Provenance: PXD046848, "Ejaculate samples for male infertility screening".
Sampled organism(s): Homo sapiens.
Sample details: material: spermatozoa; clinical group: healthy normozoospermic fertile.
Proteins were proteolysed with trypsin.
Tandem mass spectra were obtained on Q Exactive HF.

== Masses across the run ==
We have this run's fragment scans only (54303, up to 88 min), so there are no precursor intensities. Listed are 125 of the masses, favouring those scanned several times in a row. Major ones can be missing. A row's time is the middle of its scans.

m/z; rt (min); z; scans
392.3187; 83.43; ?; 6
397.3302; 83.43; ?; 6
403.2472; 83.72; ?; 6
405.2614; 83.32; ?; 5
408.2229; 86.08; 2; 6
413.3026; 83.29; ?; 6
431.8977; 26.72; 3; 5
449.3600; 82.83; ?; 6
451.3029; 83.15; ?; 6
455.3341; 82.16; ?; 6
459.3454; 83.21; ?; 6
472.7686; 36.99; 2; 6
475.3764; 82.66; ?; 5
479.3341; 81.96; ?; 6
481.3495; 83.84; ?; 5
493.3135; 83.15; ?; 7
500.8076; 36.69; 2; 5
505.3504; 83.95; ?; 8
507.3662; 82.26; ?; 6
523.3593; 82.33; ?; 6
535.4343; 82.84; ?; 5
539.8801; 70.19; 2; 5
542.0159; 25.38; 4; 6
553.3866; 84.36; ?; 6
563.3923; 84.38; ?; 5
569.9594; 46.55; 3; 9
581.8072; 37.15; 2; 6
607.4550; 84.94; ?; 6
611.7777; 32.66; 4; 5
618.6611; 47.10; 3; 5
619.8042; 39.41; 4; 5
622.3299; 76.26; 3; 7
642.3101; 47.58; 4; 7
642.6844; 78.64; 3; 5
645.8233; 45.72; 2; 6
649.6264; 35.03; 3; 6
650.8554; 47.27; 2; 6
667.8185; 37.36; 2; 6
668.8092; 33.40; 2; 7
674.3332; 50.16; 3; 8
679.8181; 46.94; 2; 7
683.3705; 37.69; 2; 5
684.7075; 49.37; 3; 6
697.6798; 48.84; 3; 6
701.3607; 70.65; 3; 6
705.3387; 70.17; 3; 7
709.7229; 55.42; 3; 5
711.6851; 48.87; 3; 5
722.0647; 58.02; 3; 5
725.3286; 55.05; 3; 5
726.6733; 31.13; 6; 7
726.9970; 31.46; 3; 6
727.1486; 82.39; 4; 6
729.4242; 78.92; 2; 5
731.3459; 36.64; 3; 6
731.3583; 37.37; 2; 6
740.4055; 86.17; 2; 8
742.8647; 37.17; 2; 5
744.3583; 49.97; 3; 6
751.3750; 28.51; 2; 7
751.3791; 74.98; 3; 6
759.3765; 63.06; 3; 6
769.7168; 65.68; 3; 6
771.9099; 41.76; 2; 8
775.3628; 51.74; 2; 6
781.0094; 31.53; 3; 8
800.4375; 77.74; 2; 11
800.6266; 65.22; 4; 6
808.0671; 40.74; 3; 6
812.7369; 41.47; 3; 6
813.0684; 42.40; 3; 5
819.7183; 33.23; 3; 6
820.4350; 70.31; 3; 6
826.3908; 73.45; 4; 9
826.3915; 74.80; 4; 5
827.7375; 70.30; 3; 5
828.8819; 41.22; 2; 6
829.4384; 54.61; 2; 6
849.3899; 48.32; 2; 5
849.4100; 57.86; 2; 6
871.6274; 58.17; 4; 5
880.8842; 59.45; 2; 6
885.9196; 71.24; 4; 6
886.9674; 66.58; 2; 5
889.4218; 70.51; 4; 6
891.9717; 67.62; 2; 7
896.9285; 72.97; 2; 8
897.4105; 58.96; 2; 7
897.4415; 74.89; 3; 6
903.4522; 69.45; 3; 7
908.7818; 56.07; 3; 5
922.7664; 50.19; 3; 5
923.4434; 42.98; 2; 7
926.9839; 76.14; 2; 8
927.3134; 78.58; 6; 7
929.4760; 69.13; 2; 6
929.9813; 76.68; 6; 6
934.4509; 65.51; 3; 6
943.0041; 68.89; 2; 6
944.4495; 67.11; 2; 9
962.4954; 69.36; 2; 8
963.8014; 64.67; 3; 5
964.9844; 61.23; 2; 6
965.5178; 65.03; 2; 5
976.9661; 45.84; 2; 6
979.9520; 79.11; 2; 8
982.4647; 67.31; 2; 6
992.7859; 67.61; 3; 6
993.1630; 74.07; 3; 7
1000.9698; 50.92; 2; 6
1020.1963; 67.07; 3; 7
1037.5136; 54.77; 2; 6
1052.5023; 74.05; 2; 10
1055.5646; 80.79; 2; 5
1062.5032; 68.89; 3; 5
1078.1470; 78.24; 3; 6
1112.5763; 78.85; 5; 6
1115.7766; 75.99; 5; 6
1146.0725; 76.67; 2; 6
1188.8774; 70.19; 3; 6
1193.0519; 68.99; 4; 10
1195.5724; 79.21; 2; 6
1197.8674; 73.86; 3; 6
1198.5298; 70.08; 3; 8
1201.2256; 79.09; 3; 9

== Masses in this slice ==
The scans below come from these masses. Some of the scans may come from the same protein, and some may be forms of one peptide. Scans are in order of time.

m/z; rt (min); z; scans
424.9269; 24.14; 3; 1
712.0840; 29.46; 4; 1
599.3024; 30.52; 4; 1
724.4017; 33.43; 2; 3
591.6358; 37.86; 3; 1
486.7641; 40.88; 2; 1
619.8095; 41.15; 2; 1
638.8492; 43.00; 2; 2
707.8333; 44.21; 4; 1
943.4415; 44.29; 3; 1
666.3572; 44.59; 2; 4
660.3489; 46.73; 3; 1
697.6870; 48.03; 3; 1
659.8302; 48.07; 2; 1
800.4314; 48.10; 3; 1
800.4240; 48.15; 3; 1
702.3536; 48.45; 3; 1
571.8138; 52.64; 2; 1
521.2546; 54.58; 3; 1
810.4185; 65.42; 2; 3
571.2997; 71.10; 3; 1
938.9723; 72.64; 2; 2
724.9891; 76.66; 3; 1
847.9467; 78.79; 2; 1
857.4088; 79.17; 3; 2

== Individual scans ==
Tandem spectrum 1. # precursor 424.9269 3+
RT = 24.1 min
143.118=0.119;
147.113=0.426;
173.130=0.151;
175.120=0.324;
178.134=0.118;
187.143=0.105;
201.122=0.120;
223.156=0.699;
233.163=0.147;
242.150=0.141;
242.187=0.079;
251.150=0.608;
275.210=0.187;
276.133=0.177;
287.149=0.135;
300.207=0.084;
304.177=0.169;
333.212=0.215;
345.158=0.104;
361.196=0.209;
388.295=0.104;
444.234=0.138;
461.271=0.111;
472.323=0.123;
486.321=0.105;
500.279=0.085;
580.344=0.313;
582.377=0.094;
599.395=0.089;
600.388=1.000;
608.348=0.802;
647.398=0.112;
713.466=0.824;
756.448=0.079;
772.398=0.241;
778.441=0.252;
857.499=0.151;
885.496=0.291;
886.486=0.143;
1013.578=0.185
Plausible peptides:
* LFRPIEELKK - 99%
From: Nucleotide exchange factor SIL1 (SIL1, Q9H173)
Peak annotations: 147.113: y1, 275.210: y2, 388.295: y3, 580.344: y9²⁺, 756.448: b6, 885.496: b7, 233.163: a2, 857.499: a7

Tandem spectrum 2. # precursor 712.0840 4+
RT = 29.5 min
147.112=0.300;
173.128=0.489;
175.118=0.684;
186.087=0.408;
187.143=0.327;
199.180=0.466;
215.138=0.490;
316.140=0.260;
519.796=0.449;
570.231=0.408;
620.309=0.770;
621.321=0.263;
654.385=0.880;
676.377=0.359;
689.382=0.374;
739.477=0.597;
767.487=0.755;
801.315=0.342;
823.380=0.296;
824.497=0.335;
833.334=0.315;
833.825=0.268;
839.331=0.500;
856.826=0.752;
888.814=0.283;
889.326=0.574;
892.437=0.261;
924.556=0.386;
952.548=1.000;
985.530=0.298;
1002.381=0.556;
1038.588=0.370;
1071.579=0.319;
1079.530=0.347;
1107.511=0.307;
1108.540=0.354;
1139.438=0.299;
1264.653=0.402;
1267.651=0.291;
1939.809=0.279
Plausible peptides:
* IRPISSIGQVQSYM(+15.99)EHYC(+57.02)NSSTDR picked at isotope +1 - 90%
From: Sperm acrosome-associated protein 9 (SPACA9, Q96E40)
Peak annotations: 175.118: y1, 839.331: y7, 1002.381: y8, 1139.438: y9, 570.231: y9²⁺, 654.385: b6, 767.487: b7, 824.497: b8, 952.548: b9, 888.814: y14-NH3²⁺, 739.477: a7, 924.556: a9

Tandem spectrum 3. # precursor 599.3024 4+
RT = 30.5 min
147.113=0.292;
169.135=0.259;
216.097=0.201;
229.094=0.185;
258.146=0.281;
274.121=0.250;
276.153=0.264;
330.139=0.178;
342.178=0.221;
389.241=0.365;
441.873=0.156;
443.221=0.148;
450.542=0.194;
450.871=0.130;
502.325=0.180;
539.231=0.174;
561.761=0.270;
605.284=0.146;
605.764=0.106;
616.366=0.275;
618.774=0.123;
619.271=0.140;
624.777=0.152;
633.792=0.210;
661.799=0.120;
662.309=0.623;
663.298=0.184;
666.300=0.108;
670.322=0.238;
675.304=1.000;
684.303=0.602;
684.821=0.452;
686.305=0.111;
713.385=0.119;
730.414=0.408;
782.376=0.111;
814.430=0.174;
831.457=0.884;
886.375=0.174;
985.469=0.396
Plausible peptides:
* LC(+57.02)QHFEAVHSGTPVTNNLLEK - 99%
From: Sperm acrosome-associated protein 9 (SPACA9, Q96E40)
Peak annotations: 147.113: y1, 276.153: y2, 389.241: y3, 502.325: y4, 616.366: y5, 730.414: y6, 831.457: y7, 274.121: b2, 539.231: b4, 686.305: b5, 886.375: b7, 985.469: b8, 561.761: b9²⁺, 605.284: b10²⁺, 633.792: b11²⁺, 684.303: b12²⁺, 782.376: b14²⁺, 258.146: y2-H2O, 713.385: y6-NH3, 814.430: y7-NH3, 624.777: b11-H2O²⁺, 675.304: b12-H2O²⁺, 216.097: int TN, 229.094: int NN, 330.139: int TNN, 342.178: int NNL

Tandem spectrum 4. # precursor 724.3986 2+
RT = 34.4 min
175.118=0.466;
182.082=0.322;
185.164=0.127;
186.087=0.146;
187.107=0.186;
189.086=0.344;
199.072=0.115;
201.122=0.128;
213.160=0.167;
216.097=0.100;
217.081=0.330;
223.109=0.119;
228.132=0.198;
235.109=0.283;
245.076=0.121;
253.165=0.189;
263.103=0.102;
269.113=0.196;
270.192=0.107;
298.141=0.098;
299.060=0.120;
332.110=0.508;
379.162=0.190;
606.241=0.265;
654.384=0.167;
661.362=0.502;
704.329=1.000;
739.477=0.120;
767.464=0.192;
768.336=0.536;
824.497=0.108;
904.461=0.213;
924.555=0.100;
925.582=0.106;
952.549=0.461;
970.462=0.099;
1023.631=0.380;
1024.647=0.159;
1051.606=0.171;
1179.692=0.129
Plausible peptides:
* IRPISSIGQVQSY - 99%
From: Sperm acrosome-associated protein 9 (SPACA9, Q96E40)
Peak annotations: 182.082: y1, 269.113: y2, 270.192: b2, 654.384: b6, 767.464: b7, 824.497: b8, 952.549: b9, 1051.606: b10, 1179.692: b11, 379.162: y3-H2O, 253.165: b2-NH3, 739.477: a7, 924.555: a9, 1023.631: a10

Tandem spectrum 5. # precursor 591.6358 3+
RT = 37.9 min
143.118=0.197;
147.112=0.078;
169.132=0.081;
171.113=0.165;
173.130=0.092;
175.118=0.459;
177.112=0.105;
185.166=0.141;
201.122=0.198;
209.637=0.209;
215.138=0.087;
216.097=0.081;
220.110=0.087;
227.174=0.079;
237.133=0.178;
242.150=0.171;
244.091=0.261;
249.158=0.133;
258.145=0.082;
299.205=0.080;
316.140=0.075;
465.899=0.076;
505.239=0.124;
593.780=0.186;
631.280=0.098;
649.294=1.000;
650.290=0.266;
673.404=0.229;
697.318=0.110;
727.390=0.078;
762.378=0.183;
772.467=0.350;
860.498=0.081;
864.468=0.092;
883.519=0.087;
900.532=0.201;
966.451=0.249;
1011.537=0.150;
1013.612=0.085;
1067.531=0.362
Plausible peptides:
* GGELLVHTGFLGSSQDR - 99%
From: Type-1 angiotensin II receptor-associated protein (AGTRAP, Q6RW13)
Peak annotations: 175.118: y1, 505.239: y4, 649.294: y6, 762.378: y7, 966.451: y9, 1067.531: y10, 244.091: b3, 864.468: b9, 1011.537: b10, 631.280: y6-H2O, 316.140: y6-H2O²⁺, 593.780: y11-H2O²⁺, 216.097: a3, 143.118: int LG-CO, 171.113: int LG, 258.145: int LGS

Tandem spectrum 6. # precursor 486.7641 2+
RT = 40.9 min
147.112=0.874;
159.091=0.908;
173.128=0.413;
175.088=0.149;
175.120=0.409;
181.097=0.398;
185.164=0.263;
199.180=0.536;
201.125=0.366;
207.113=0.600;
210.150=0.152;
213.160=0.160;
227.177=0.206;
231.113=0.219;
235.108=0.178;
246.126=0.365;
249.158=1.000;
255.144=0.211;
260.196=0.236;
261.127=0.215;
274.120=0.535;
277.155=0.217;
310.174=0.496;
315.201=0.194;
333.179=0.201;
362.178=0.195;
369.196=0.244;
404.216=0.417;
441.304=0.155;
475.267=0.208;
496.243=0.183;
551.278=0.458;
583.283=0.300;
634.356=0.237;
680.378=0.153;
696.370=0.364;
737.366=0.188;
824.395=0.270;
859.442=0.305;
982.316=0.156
Plausible peptides:
* IYISWYK - 98%
From: Epididymal secretory protein E3-beta (EDDM3B, P56851)
Peak annotations: 147.112: y1, 310.174: y2, 583.283: y4, 696.370: y5, 859.442: y6, 277.155: b2, 249.158: a2, 159.091: Imm-W

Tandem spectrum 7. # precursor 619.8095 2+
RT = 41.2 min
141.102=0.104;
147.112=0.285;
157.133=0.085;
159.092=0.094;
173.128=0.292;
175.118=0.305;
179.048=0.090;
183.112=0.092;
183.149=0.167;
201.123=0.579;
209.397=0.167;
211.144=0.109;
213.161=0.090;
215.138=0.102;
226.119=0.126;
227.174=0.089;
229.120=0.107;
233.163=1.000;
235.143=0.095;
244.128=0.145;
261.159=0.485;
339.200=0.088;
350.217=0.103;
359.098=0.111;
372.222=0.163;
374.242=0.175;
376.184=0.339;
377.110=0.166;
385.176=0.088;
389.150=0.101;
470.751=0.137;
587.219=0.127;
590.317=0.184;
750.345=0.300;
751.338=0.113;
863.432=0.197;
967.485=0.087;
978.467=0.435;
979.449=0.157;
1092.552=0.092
Plausible peptides:
* FLDIC(+57.02)SELNK - 99%
From: Sperm acrosome-associated protein 9 (SPACA9, Q96E40)
Peak annotations: 147.112: y1, 374.242: y3, 590.317: y5, 750.345: y6, 863.432: y7, 261.159: b2, 376.184: b3, 978.467: b8, 244.128: y2-NH3, 233.163: a2, 201.123: int LD-CO, 229.120: int LD, 377.110: int C(+57.02)SE, 389.150: int DIC(+57.02)

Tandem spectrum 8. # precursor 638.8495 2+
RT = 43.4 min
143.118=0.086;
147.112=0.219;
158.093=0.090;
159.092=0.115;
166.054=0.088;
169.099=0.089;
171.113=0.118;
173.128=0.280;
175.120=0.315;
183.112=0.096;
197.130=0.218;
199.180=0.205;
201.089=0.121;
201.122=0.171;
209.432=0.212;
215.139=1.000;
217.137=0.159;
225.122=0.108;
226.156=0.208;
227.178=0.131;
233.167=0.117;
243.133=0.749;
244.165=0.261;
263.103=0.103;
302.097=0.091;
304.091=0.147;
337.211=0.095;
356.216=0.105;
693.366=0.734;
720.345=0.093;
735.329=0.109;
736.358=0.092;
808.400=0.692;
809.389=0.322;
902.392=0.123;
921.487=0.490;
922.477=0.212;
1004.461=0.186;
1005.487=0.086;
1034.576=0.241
Plausible peptides:
* ELLLDGGYLQR - 99%
From: Radial spoke head protein 3 homolog (RSPH3, Q86UC2)
Peak annotations: 175.120: y1, 693.366: y6, 808.400: y7, 921.487: y8, 1034.576: y9, 243.133: b2, 356.216: b3, 158.093: y1-NH3, 225.122: b2-H2O, 215.139: a2, 199.180: int LL-CO, 227.178: int LL

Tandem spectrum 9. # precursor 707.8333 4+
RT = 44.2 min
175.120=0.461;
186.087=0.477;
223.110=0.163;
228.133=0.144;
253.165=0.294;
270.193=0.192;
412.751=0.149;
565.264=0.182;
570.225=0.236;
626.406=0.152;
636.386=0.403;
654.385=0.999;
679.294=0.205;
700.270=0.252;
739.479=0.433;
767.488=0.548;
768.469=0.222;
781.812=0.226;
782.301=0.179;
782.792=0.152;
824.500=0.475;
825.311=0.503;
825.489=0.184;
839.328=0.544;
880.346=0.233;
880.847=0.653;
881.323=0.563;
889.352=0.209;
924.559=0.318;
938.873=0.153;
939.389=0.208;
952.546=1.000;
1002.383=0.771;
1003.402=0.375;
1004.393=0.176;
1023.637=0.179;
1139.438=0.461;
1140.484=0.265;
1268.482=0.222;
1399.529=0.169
Against scan 4, the neutral mass is about 1380.52 Da heavier. The peaks in common include that scan's b2, b6, b8 and b9.
Plausible peptides:
* IRPISSIGQVQSYMEHYC(+57.02)NSSTDR - 99%
From: Sperm acrosome-associated protein 9 (SPACA9, Q96E40)
Peak annotations: 175.120: y1, 565.264: y5, 679.294: y6, 839.328: y7, 1002.383: y8, 1139.438: y9, 570.225: y9²⁺, 1268.482: y10, 1399.529: y11, 700.270: y11²⁺, 781.812: y12²⁺, 825.311: y13²⁺, 889.352: y14²⁺, 938.873: y15²⁺, 270.193: b2, 654.385: b6, 767.488: b7, 824.500: b8, 412.751: b8²⁺, 952.546: b9, 880.346: y14-H2O²⁺, 880.847: y14-NH3²⁺, 253.165: b2-NH3, 636.386: b6-H2O, 739.479: a7, 924.559: a9, 186.087: int GQ, 228.133: int QV

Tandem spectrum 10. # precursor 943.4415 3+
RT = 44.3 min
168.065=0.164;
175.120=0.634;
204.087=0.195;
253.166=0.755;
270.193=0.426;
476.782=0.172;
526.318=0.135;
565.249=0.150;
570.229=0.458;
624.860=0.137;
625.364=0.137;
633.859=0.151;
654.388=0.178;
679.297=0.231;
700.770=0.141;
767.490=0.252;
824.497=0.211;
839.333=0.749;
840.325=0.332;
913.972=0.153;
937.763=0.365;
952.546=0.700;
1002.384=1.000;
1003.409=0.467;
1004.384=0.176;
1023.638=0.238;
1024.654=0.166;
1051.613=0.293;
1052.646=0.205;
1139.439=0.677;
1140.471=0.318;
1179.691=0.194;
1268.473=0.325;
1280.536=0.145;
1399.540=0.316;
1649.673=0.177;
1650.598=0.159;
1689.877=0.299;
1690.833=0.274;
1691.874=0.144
The same neutral mass as scan 9, in a different charge state and at about the same time. Shared peaks include that scan's y1, y6, y7, y8, y9, y9²⁺, y10 and y11.
Plausible peptides:
* IRPISSIGQVQSYMEHYC(+57.02)NSSTDR - 99%
From: Sperm acrosome-associated protein 9 (SPACA9, Q96E40)
Peak annotations: 175.120: y1, 565.249: y5, 679.297: y6, 839.333: y7, 1002.384: y8, 1139.439: y9, 570.229: y9²⁺, 1268.473: y10, 1399.540: y11, 270.193: b2, 654.388: b6, 767.490: b7, 824.497: b8, 952.546: b9, 476.782: b9²⁺, 1051.613: b10, 526.318: b10²⁺, 1179.691: b11, 633.859: b12²⁺, 1689.877: b15, 913.972: b16²⁺, 253.166: b2-NH3, 624.860: b12-H2O²⁺, 937.763: prec-NH3³⁺, 625.364: b12-H2O²⁺+i

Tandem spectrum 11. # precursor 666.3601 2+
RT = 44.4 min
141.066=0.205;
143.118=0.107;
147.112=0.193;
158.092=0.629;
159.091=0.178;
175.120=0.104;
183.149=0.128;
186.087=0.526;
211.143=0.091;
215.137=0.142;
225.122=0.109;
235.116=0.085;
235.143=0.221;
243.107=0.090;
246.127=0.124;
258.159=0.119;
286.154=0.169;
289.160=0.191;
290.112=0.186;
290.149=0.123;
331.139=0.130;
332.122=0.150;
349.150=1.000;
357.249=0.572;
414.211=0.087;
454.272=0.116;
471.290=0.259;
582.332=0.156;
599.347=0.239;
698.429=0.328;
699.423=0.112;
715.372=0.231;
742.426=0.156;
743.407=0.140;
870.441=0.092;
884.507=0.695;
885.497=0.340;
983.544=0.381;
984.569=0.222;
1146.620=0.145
Plausible peptides:
* NAYVWVQNPLK - 99%
From: Epididymal secretory protein E3-beta (EDDM3B, P56851)
Peak annotations: 147.112: y1, 357.249: y3, 471.290: y4, 599.347: y5, 884.507: y7, 1146.620: y9, 186.087: b2, 349.150: b3, 454.272: y4-NH3, 331.139: b3-H2O, 332.122: b3-NH3, 158.092: a2, 183.149: int PL-CO, 211.143: int PL, 243.107: int QN, 258.159: int VW-CO, 286.154: int VW, 414.211: int WVQ, 159.091: Imm-W

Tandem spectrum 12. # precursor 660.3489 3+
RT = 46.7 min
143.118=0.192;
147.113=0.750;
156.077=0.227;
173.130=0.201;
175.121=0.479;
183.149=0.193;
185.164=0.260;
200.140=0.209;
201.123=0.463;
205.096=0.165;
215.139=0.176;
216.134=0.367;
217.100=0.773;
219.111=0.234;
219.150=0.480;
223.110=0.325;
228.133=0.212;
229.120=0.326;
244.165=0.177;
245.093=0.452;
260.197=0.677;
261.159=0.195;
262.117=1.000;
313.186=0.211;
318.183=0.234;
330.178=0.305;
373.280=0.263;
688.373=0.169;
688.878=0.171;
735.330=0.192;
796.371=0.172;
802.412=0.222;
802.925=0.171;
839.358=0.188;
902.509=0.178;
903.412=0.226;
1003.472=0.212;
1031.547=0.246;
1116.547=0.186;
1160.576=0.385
Plausible peptides:
* FNLDISKEEC(+57.02)QQLIIK picked at isotope +1 - 99%
From: EF-hand calcium-binding domain-containing protein 6 (EFCAB6, Q5THR3)
Peak annotations: 147.113: y1, 260.197: y2, 373.280: y3, 902.509: y7, 1031.547: y8, 1160.576: y9, 688.373: y11²⁺, 802.412: y13²⁺, 262.117: b2, 245.093: b2-NH3, 688.878: y11²⁺+i

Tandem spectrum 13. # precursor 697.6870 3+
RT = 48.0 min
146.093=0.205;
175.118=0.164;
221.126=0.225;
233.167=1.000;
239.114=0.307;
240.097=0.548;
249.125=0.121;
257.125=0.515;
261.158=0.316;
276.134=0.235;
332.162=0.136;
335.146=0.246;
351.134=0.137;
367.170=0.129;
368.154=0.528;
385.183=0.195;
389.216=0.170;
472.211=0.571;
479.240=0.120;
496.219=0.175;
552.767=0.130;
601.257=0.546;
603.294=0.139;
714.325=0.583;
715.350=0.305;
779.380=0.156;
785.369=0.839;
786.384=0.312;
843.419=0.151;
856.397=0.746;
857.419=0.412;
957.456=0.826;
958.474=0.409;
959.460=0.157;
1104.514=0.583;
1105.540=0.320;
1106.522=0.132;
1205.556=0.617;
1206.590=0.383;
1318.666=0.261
Plausible peptides:
* LFQQQQLTFTAALEHC(+57.02)R - 99%
From: Sperm acrosome-associated protein 9 (SPACA9, Q96E40)
Peak annotations: 175.118: y1, 335.146: y2, 472.211: y3, 601.257: y4, 714.325: y5, 785.369: y6, 856.397: y7, 957.456: y8, 479.240: y8²⁺, 1104.514: y9, 552.767: y9²⁺, 1205.556: y10, 603.294: y10²⁺, 1318.666: y11, 261.158: b2, 389.216: b3, 715.350: y12-NH3²⁺, 779.380: y13-NH3²⁺, 843.419: y14-NH3²⁺, 233.167: a2, 257.125: int QQ, 276.134: int FQ, 385.183: int QQQ

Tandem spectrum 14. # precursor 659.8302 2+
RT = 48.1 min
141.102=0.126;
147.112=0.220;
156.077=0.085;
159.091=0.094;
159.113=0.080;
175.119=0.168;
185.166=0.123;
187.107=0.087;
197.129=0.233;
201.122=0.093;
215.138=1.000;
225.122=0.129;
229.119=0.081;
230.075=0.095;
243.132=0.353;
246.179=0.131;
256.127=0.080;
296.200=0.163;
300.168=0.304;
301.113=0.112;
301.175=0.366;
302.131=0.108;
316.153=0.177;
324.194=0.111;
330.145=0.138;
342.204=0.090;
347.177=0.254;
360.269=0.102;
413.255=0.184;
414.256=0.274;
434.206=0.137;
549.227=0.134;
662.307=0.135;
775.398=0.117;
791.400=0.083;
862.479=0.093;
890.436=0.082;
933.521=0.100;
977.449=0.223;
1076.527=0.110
Plausible peptides: no peptide assigned

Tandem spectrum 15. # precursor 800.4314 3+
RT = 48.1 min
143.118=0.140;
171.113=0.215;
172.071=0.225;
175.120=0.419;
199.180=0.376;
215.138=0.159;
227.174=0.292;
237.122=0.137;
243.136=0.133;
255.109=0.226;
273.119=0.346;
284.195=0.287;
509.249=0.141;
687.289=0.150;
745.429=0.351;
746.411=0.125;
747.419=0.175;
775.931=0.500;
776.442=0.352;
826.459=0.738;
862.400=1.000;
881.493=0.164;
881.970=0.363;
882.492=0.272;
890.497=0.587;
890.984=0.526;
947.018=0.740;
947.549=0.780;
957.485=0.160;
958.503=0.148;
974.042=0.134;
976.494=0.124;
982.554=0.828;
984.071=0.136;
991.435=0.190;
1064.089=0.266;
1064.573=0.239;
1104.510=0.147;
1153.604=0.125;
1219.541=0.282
Plausible peptides:
* GNTYALQTGPLLGRPDSLELQR - 99%
From: Radial spoke head protein 3 homolog (RSPH3, Q86UC2)
Peak annotations: 175.120: y1, 745.429: y6, 957.485: y8, 747.419: y13²⁺, 775.931: y14²⁺, 826.459: y15²⁺, 890.497: y16²⁺, 947.018: y17²⁺, 982.554: y18²⁺, 1064.089: y19²⁺, 172.071: b2, 273.119: b3, 1153.604: y10-NH3, 881.493: y16-H2O²⁺, 881.970: y16-NH3²⁺, 974.042: y18-NH3²⁺, 255.109: b3-H2O, 143.118: int LG-CO, 171.113: int LG, 199.180: int LL-CO, 215.138: int LE-CO, 227.174: int LL, 243.136: int LE, 284.195: int LLG

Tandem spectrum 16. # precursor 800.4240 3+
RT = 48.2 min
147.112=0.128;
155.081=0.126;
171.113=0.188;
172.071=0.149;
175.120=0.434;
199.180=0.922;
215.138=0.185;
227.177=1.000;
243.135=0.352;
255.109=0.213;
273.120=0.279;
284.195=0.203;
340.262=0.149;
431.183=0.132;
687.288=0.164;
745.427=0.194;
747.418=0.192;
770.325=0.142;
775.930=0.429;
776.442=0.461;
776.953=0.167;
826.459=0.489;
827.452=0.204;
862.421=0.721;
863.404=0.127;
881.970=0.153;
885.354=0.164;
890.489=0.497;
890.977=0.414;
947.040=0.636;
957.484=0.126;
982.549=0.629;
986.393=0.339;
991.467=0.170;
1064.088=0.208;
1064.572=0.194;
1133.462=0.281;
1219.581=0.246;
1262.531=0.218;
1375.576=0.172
Same precursor as scan 15 and at about the same time. Recurring here: that scan's y8, y13²⁺, y14²⁺, y15²⁺, y16²⁺, y17²⁺, y18²⁺ and y19²⁺.
Plausible peptides:
* GNTYALQTGPLLGRPDSLELQR - 99%
From: Radial spoke head protein 3 homolog (RSPH3, Q86UC2)
Peak annotations: 175.120: y1, 745.427: y6, 957.484: y8, 747.418: y13²⁺, 775.930: y14²⁺, 826.459: y15²⁺, 890.489: y16²⁺, 947.040: y17²⁺, 982.549: y18²⁺, 1064.088: y19²⁺, 172.071: b2, 273.120: b3, 881.970: y16-NH3²⁺, 255.109: b3-H2O, 284.195: int LLG

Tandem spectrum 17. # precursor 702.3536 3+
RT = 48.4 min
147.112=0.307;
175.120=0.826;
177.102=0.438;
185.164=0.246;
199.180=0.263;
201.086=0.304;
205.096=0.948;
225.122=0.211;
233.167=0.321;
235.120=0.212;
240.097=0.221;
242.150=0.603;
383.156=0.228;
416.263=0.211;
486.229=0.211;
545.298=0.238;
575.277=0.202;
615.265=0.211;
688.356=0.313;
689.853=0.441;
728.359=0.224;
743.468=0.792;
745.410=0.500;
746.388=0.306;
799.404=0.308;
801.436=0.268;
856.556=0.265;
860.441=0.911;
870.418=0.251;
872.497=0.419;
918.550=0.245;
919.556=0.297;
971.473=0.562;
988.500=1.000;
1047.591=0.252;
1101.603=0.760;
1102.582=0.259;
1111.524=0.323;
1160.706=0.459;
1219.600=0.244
Plausible peptides:
* LFQQQQLTFTAALEHC(+71.04)R - 35%
From: Sperm acrosome-associated protein 9 (SPACA9, Q96E40), if the peptide is right
Peak annotations: 175.120: y1, 486.229: y3, 615.265: y4, 728.359: y5, 799.404: y6, 870.418: y7, 971.473: y8, 1219.600: y10, 233.167: a2

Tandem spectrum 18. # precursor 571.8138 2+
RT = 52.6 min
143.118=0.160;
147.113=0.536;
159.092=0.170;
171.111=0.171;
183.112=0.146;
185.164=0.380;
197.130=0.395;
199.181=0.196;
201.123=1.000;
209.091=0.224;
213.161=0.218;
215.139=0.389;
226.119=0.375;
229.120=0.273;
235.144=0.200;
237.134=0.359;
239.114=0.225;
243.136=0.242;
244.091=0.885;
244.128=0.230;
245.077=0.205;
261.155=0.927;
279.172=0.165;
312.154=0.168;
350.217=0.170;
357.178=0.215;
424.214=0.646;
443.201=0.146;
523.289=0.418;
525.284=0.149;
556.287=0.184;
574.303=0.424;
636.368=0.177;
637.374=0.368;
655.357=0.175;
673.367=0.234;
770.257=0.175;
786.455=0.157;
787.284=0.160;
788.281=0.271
Plausible peptides:
* GGELLVHTGFL - 99%
From: Type-1 angiotensin II receptor-associated protein (AGTRAP, Q6RW13)
Peak annotations: 279.172: y2, 574.303: y5, 673.367: y6, 786.455: y7, 244.091: b3, 357.178: b4, 556.287: y5-H2O, 655.357: y6-H2O

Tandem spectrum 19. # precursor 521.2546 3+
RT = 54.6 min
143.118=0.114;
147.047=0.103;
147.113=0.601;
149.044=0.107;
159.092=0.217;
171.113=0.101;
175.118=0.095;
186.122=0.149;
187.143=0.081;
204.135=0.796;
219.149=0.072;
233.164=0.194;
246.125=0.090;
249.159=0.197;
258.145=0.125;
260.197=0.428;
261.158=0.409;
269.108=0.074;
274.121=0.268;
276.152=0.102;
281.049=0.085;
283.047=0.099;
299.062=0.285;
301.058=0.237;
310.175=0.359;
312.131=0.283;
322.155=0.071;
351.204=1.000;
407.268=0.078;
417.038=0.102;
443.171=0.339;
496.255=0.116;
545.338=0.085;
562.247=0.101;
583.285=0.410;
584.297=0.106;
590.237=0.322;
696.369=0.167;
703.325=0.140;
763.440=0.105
Against scan 6, the neutral mass is about 589.23 Da heavier. The peaks in common include that scan's y1, y2, y4 and y5.
Plausible peptides:
* SSHMFIYISWYK - 99%
From: Epididymal secretory protein E3-beta (EDDM3B, P56851)
Peak annotations: 147.113: y1, 310.175: y2, 496.255: y3, 583.285: y4, 696.369: y5, 312.131: b3, 443.171: b4, 590.237: b5, 703.325: b6, 562.247: a5, 159.092: Imm-W

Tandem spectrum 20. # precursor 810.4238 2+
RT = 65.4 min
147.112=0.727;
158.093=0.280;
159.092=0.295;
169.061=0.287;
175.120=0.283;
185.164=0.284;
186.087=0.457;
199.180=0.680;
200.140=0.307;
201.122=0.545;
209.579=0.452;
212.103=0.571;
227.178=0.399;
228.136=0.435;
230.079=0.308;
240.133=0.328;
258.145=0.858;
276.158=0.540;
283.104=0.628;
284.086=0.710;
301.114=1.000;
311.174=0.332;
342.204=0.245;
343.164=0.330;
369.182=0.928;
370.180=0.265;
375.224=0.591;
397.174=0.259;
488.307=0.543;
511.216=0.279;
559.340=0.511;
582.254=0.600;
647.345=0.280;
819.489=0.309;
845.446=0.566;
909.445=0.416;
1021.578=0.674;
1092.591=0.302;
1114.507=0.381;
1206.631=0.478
Plausible peptides:
* QGDINASDFLALVEK - 90%
From: EF-hand calcium-binding domain-containing protein 6 (EFCAB6, Q5THR3)
Peak annotations: 147.112: y1, 276.158: y2, 375.224: y3, 488.307: y4, 559.340: y5, 819.489: y7, 1092.591: y10, 1206.631: y11, 186.087: b2, 301.114: b3, 258.145: y2-H2O, 169.061: b2-NH3, 283.104: b3-H2O, 284.086: b3-NH3, 397.174: b4-NH3, 511.216: b5-NH3, 582.254: b6-NH3, 1114.507: b11-H2O, 158.093: a2, 342.204: int LVE

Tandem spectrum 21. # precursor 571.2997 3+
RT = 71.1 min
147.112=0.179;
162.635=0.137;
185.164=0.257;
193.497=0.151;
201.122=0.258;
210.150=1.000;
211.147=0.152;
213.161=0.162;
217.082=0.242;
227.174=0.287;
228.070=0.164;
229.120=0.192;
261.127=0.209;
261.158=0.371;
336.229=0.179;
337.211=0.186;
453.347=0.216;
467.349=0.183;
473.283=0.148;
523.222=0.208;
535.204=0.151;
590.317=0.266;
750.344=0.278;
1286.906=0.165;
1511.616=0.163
Plausible peptides:
* VLLM(+15.99)FLDIC(+57.02)SELNK picked at isotope +1 - 90%
From: Sperm acrosome-associated protein 9 (SPACA9, Q96E40)
Peak annotations: 147.112: y1, 261.158: y2, 590.317: y5, 750.344: y6, 213.161: b2, 473.283: b4, 185.164: a2, 523.222: int M(+15.99)FLD

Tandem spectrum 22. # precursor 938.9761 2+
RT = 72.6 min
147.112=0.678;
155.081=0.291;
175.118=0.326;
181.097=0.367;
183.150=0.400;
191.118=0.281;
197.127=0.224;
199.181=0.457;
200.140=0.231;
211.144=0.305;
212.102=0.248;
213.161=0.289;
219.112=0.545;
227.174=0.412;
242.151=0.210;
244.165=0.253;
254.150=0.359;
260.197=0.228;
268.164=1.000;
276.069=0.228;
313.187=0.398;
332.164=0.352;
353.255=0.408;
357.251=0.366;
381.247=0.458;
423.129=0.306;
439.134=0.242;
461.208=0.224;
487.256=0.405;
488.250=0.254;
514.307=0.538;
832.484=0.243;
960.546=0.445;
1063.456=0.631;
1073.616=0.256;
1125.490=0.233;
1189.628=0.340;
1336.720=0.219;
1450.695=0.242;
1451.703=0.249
Plausible peptides:
* FAYC(+57.02)DFIQSC(+57.02)VLLLK - 90%
From: EF-hand calcium-binding domain-containing protein 6 (EFCAB6, Q5THR3)
Peak annotations: 147.112: y1, 260.197: y2, 832.484: y7, 960.546: y8, 1073.616: y9, 219.112: b2, 191.118: a2

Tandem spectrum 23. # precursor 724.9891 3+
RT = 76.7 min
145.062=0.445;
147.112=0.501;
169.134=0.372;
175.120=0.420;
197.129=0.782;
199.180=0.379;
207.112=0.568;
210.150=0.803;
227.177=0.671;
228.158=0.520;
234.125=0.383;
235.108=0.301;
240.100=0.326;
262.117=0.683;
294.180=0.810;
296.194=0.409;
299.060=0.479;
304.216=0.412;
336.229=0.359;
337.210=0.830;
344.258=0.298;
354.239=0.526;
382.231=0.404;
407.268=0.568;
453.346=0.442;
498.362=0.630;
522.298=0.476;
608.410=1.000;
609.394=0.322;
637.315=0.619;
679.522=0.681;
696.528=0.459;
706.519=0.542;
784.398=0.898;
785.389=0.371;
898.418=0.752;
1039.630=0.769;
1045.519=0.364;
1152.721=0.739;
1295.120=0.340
Plausible peptides:
* GSGSSFEQSFNFNFDDLFK - 99%
From: DnaJ homolog subfamily B member 9 (DNAJB9, Q9UBS3)
Peak annotations: 147.112: y1, 294.180: y2, 407.268: y3, 522.298: y4, 637.315: y5, 784.398: y6, 898.418: y7, 1045.519: y8, 145.062: b2

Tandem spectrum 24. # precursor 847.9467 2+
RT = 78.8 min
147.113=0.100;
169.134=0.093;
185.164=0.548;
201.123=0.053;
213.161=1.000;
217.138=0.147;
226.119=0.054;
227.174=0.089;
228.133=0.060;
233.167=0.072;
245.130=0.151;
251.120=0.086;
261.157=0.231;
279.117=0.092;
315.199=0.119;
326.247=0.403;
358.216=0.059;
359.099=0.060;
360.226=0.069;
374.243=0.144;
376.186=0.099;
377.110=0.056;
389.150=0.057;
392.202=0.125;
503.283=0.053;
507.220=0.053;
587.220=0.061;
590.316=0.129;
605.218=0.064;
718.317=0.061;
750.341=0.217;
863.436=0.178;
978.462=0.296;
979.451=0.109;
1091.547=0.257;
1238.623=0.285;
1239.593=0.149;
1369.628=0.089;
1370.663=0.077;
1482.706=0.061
Relative to scan 7, this peptide measures about 456.27 Da heavier. Recurring here: that scan's y1, y3, y5, y6 and y7.
Plausible peptides:
* VLLMFLDIC(+57.02)SELNK - 99%
From: Sperm acrosome-associated protein 9 (SPACA9, Q96E40)
Peak annotations: 147.113: y1, 261.157: y2, 374.243: y3, 503.283: y4, 590.316: y5, 750.341: y6, 863.436: y7, 978.462: y8, 1091.547: y9, 1238.623: y10, 1369.628: y11, 213.161: b2, 326.247: b3, 185.164: a2, 251.120: int MF-CO, 279.117: int MF, 358.216: int LLM, 376.186: int FLD, 389.150: int DIC(+57.02), 392.202: int LMF

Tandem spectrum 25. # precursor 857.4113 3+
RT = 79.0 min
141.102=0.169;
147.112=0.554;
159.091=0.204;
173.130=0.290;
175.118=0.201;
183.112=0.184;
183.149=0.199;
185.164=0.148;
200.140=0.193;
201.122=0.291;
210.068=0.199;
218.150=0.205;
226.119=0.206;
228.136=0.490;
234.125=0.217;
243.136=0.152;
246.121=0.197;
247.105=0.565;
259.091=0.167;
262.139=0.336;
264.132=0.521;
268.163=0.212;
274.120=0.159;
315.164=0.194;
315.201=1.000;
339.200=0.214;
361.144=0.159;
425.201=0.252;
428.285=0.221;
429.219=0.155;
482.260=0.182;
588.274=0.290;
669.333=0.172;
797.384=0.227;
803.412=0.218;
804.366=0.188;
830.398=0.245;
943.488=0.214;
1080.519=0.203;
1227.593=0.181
Plausible peptides:
* QYSINLSEEEFFHILEYYDK picked at isotope +3 - 85%
From: EF-hand calcium-binding domain-containing protein 6 (EFCAB6, Q5THR3)
Peak annotations: 147.112: y1, 262.139: y2, 425.201: y3, 588.274: y4, 830.398: y6, 943.488: y7, 1080.519: y8, 1227.593: y9, 274.120: b2-H2O, 361.144: b3-H2O, 804.366: b13-NH3²⁺, 264.132: a2, 315.164: int SIN

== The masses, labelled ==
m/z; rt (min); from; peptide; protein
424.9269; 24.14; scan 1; LFRPIEELKK; SIL1
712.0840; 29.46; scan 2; IRPISSIGQVQSYM(+15.99)EHYC(+57.02)NSSTDR picked at isotope +1; SPACA9
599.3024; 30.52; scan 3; LC(+57.02)QHFEAVHSGTPVTNNLLEK; SPACA9
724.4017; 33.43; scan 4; IRPISSIGQVQSY; SPACA9
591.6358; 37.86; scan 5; GGELLVHTGFLGSSQDR; AGTRAP
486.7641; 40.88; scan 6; IYISWYK; EDDM3B
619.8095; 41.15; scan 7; FLDIC(+57.02)SELNK; SPACA9
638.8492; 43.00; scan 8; ELLLDGGYLQR; RSPH3
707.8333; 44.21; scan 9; IRPISSIGQVQSYMEHYC(+57.02)NSSTDR; SPACA9
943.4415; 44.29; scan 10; IRPISSIGQVQSYMEHYC(+57.02)NSSTDR; SPACA9
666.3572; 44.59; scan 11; NAYVWVQNPLK; EDDM3B
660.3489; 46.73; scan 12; FNLDISKEEC(+57.02)QQLIIK picked at isotope +1; EFCAB6
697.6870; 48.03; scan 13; LFQQQQLTFTAALEHC(+57.02)R; SPACA9
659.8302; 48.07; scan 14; unassigned; -
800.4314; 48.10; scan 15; GNTYALQTGPLLGRPDSLELQR; RSPH3
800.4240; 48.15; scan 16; GNTYALQTGPLLGRPDSLELQR; RSPH3
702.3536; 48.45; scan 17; LFQQQQLTFTAALEHC(+71.04)R (only a guess); SPACA9, if the peptide is right
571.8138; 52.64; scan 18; GGELLVHTGFL; AGTRAP
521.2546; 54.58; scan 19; SSHMFIYISWYK; EDDM3B
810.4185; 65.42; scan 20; QGDINASDFLALVEK; EFCAB6
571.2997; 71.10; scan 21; VLLM(+15.99)FLDIC(+57.02)SELNK picked at isotope +1; SPACA9
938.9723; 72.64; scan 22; FAYC(+57.02)DFIQSC(+57.02)VLLLK; EFCAB6
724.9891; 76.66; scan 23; GSGSSFEQSFNFNFDDLFK; DNAJB9
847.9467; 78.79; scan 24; VLLMFLDIC(+57.02)SELNK; SPACA9
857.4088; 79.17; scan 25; QYSINLSEEEFFHILEYYDK picked at isotope +3; EFCAB6

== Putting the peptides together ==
- Scans 2, 3, 4, 7, 9, 10, 13, 21 and 24: 6 peptides of Sperm acrosome-associated protein 9 (SPACA9, Q96E40). These scans cover residues 17-33, 40-63 and 65-99 of its 222 residues. Scan 17 may belong here too.
- Scans 5 and 18: 2 peptides of Type-1 angiotensin II receptor-associated protein (AGTRAP, Q6RW13). These scans cover residues 114-130 of its 159 residues.
- Scans 6, 11 and 19: 3 peptides of Epididymal secretory protein E3-beta (EDDM3B, P56851). These scans cover residues 64-75 and 91-101 of its 147 residues.
- Scans 8, 15 and 16: 2 peptides of Radial spoke head protein 3 homolog (RSPH3, Q86UC2). These scans cover residues 200-221 and 512-522 of its 560 residues.
- Scans 12, 20, 22 and 25: 4 peptides of EF-hand calcium-binding domain-containing protein 6 (EFCAB6, Q5THR3). These scans cover residues 1340-1370, 1379-1393 and 1465-1484 of its 1501 residues.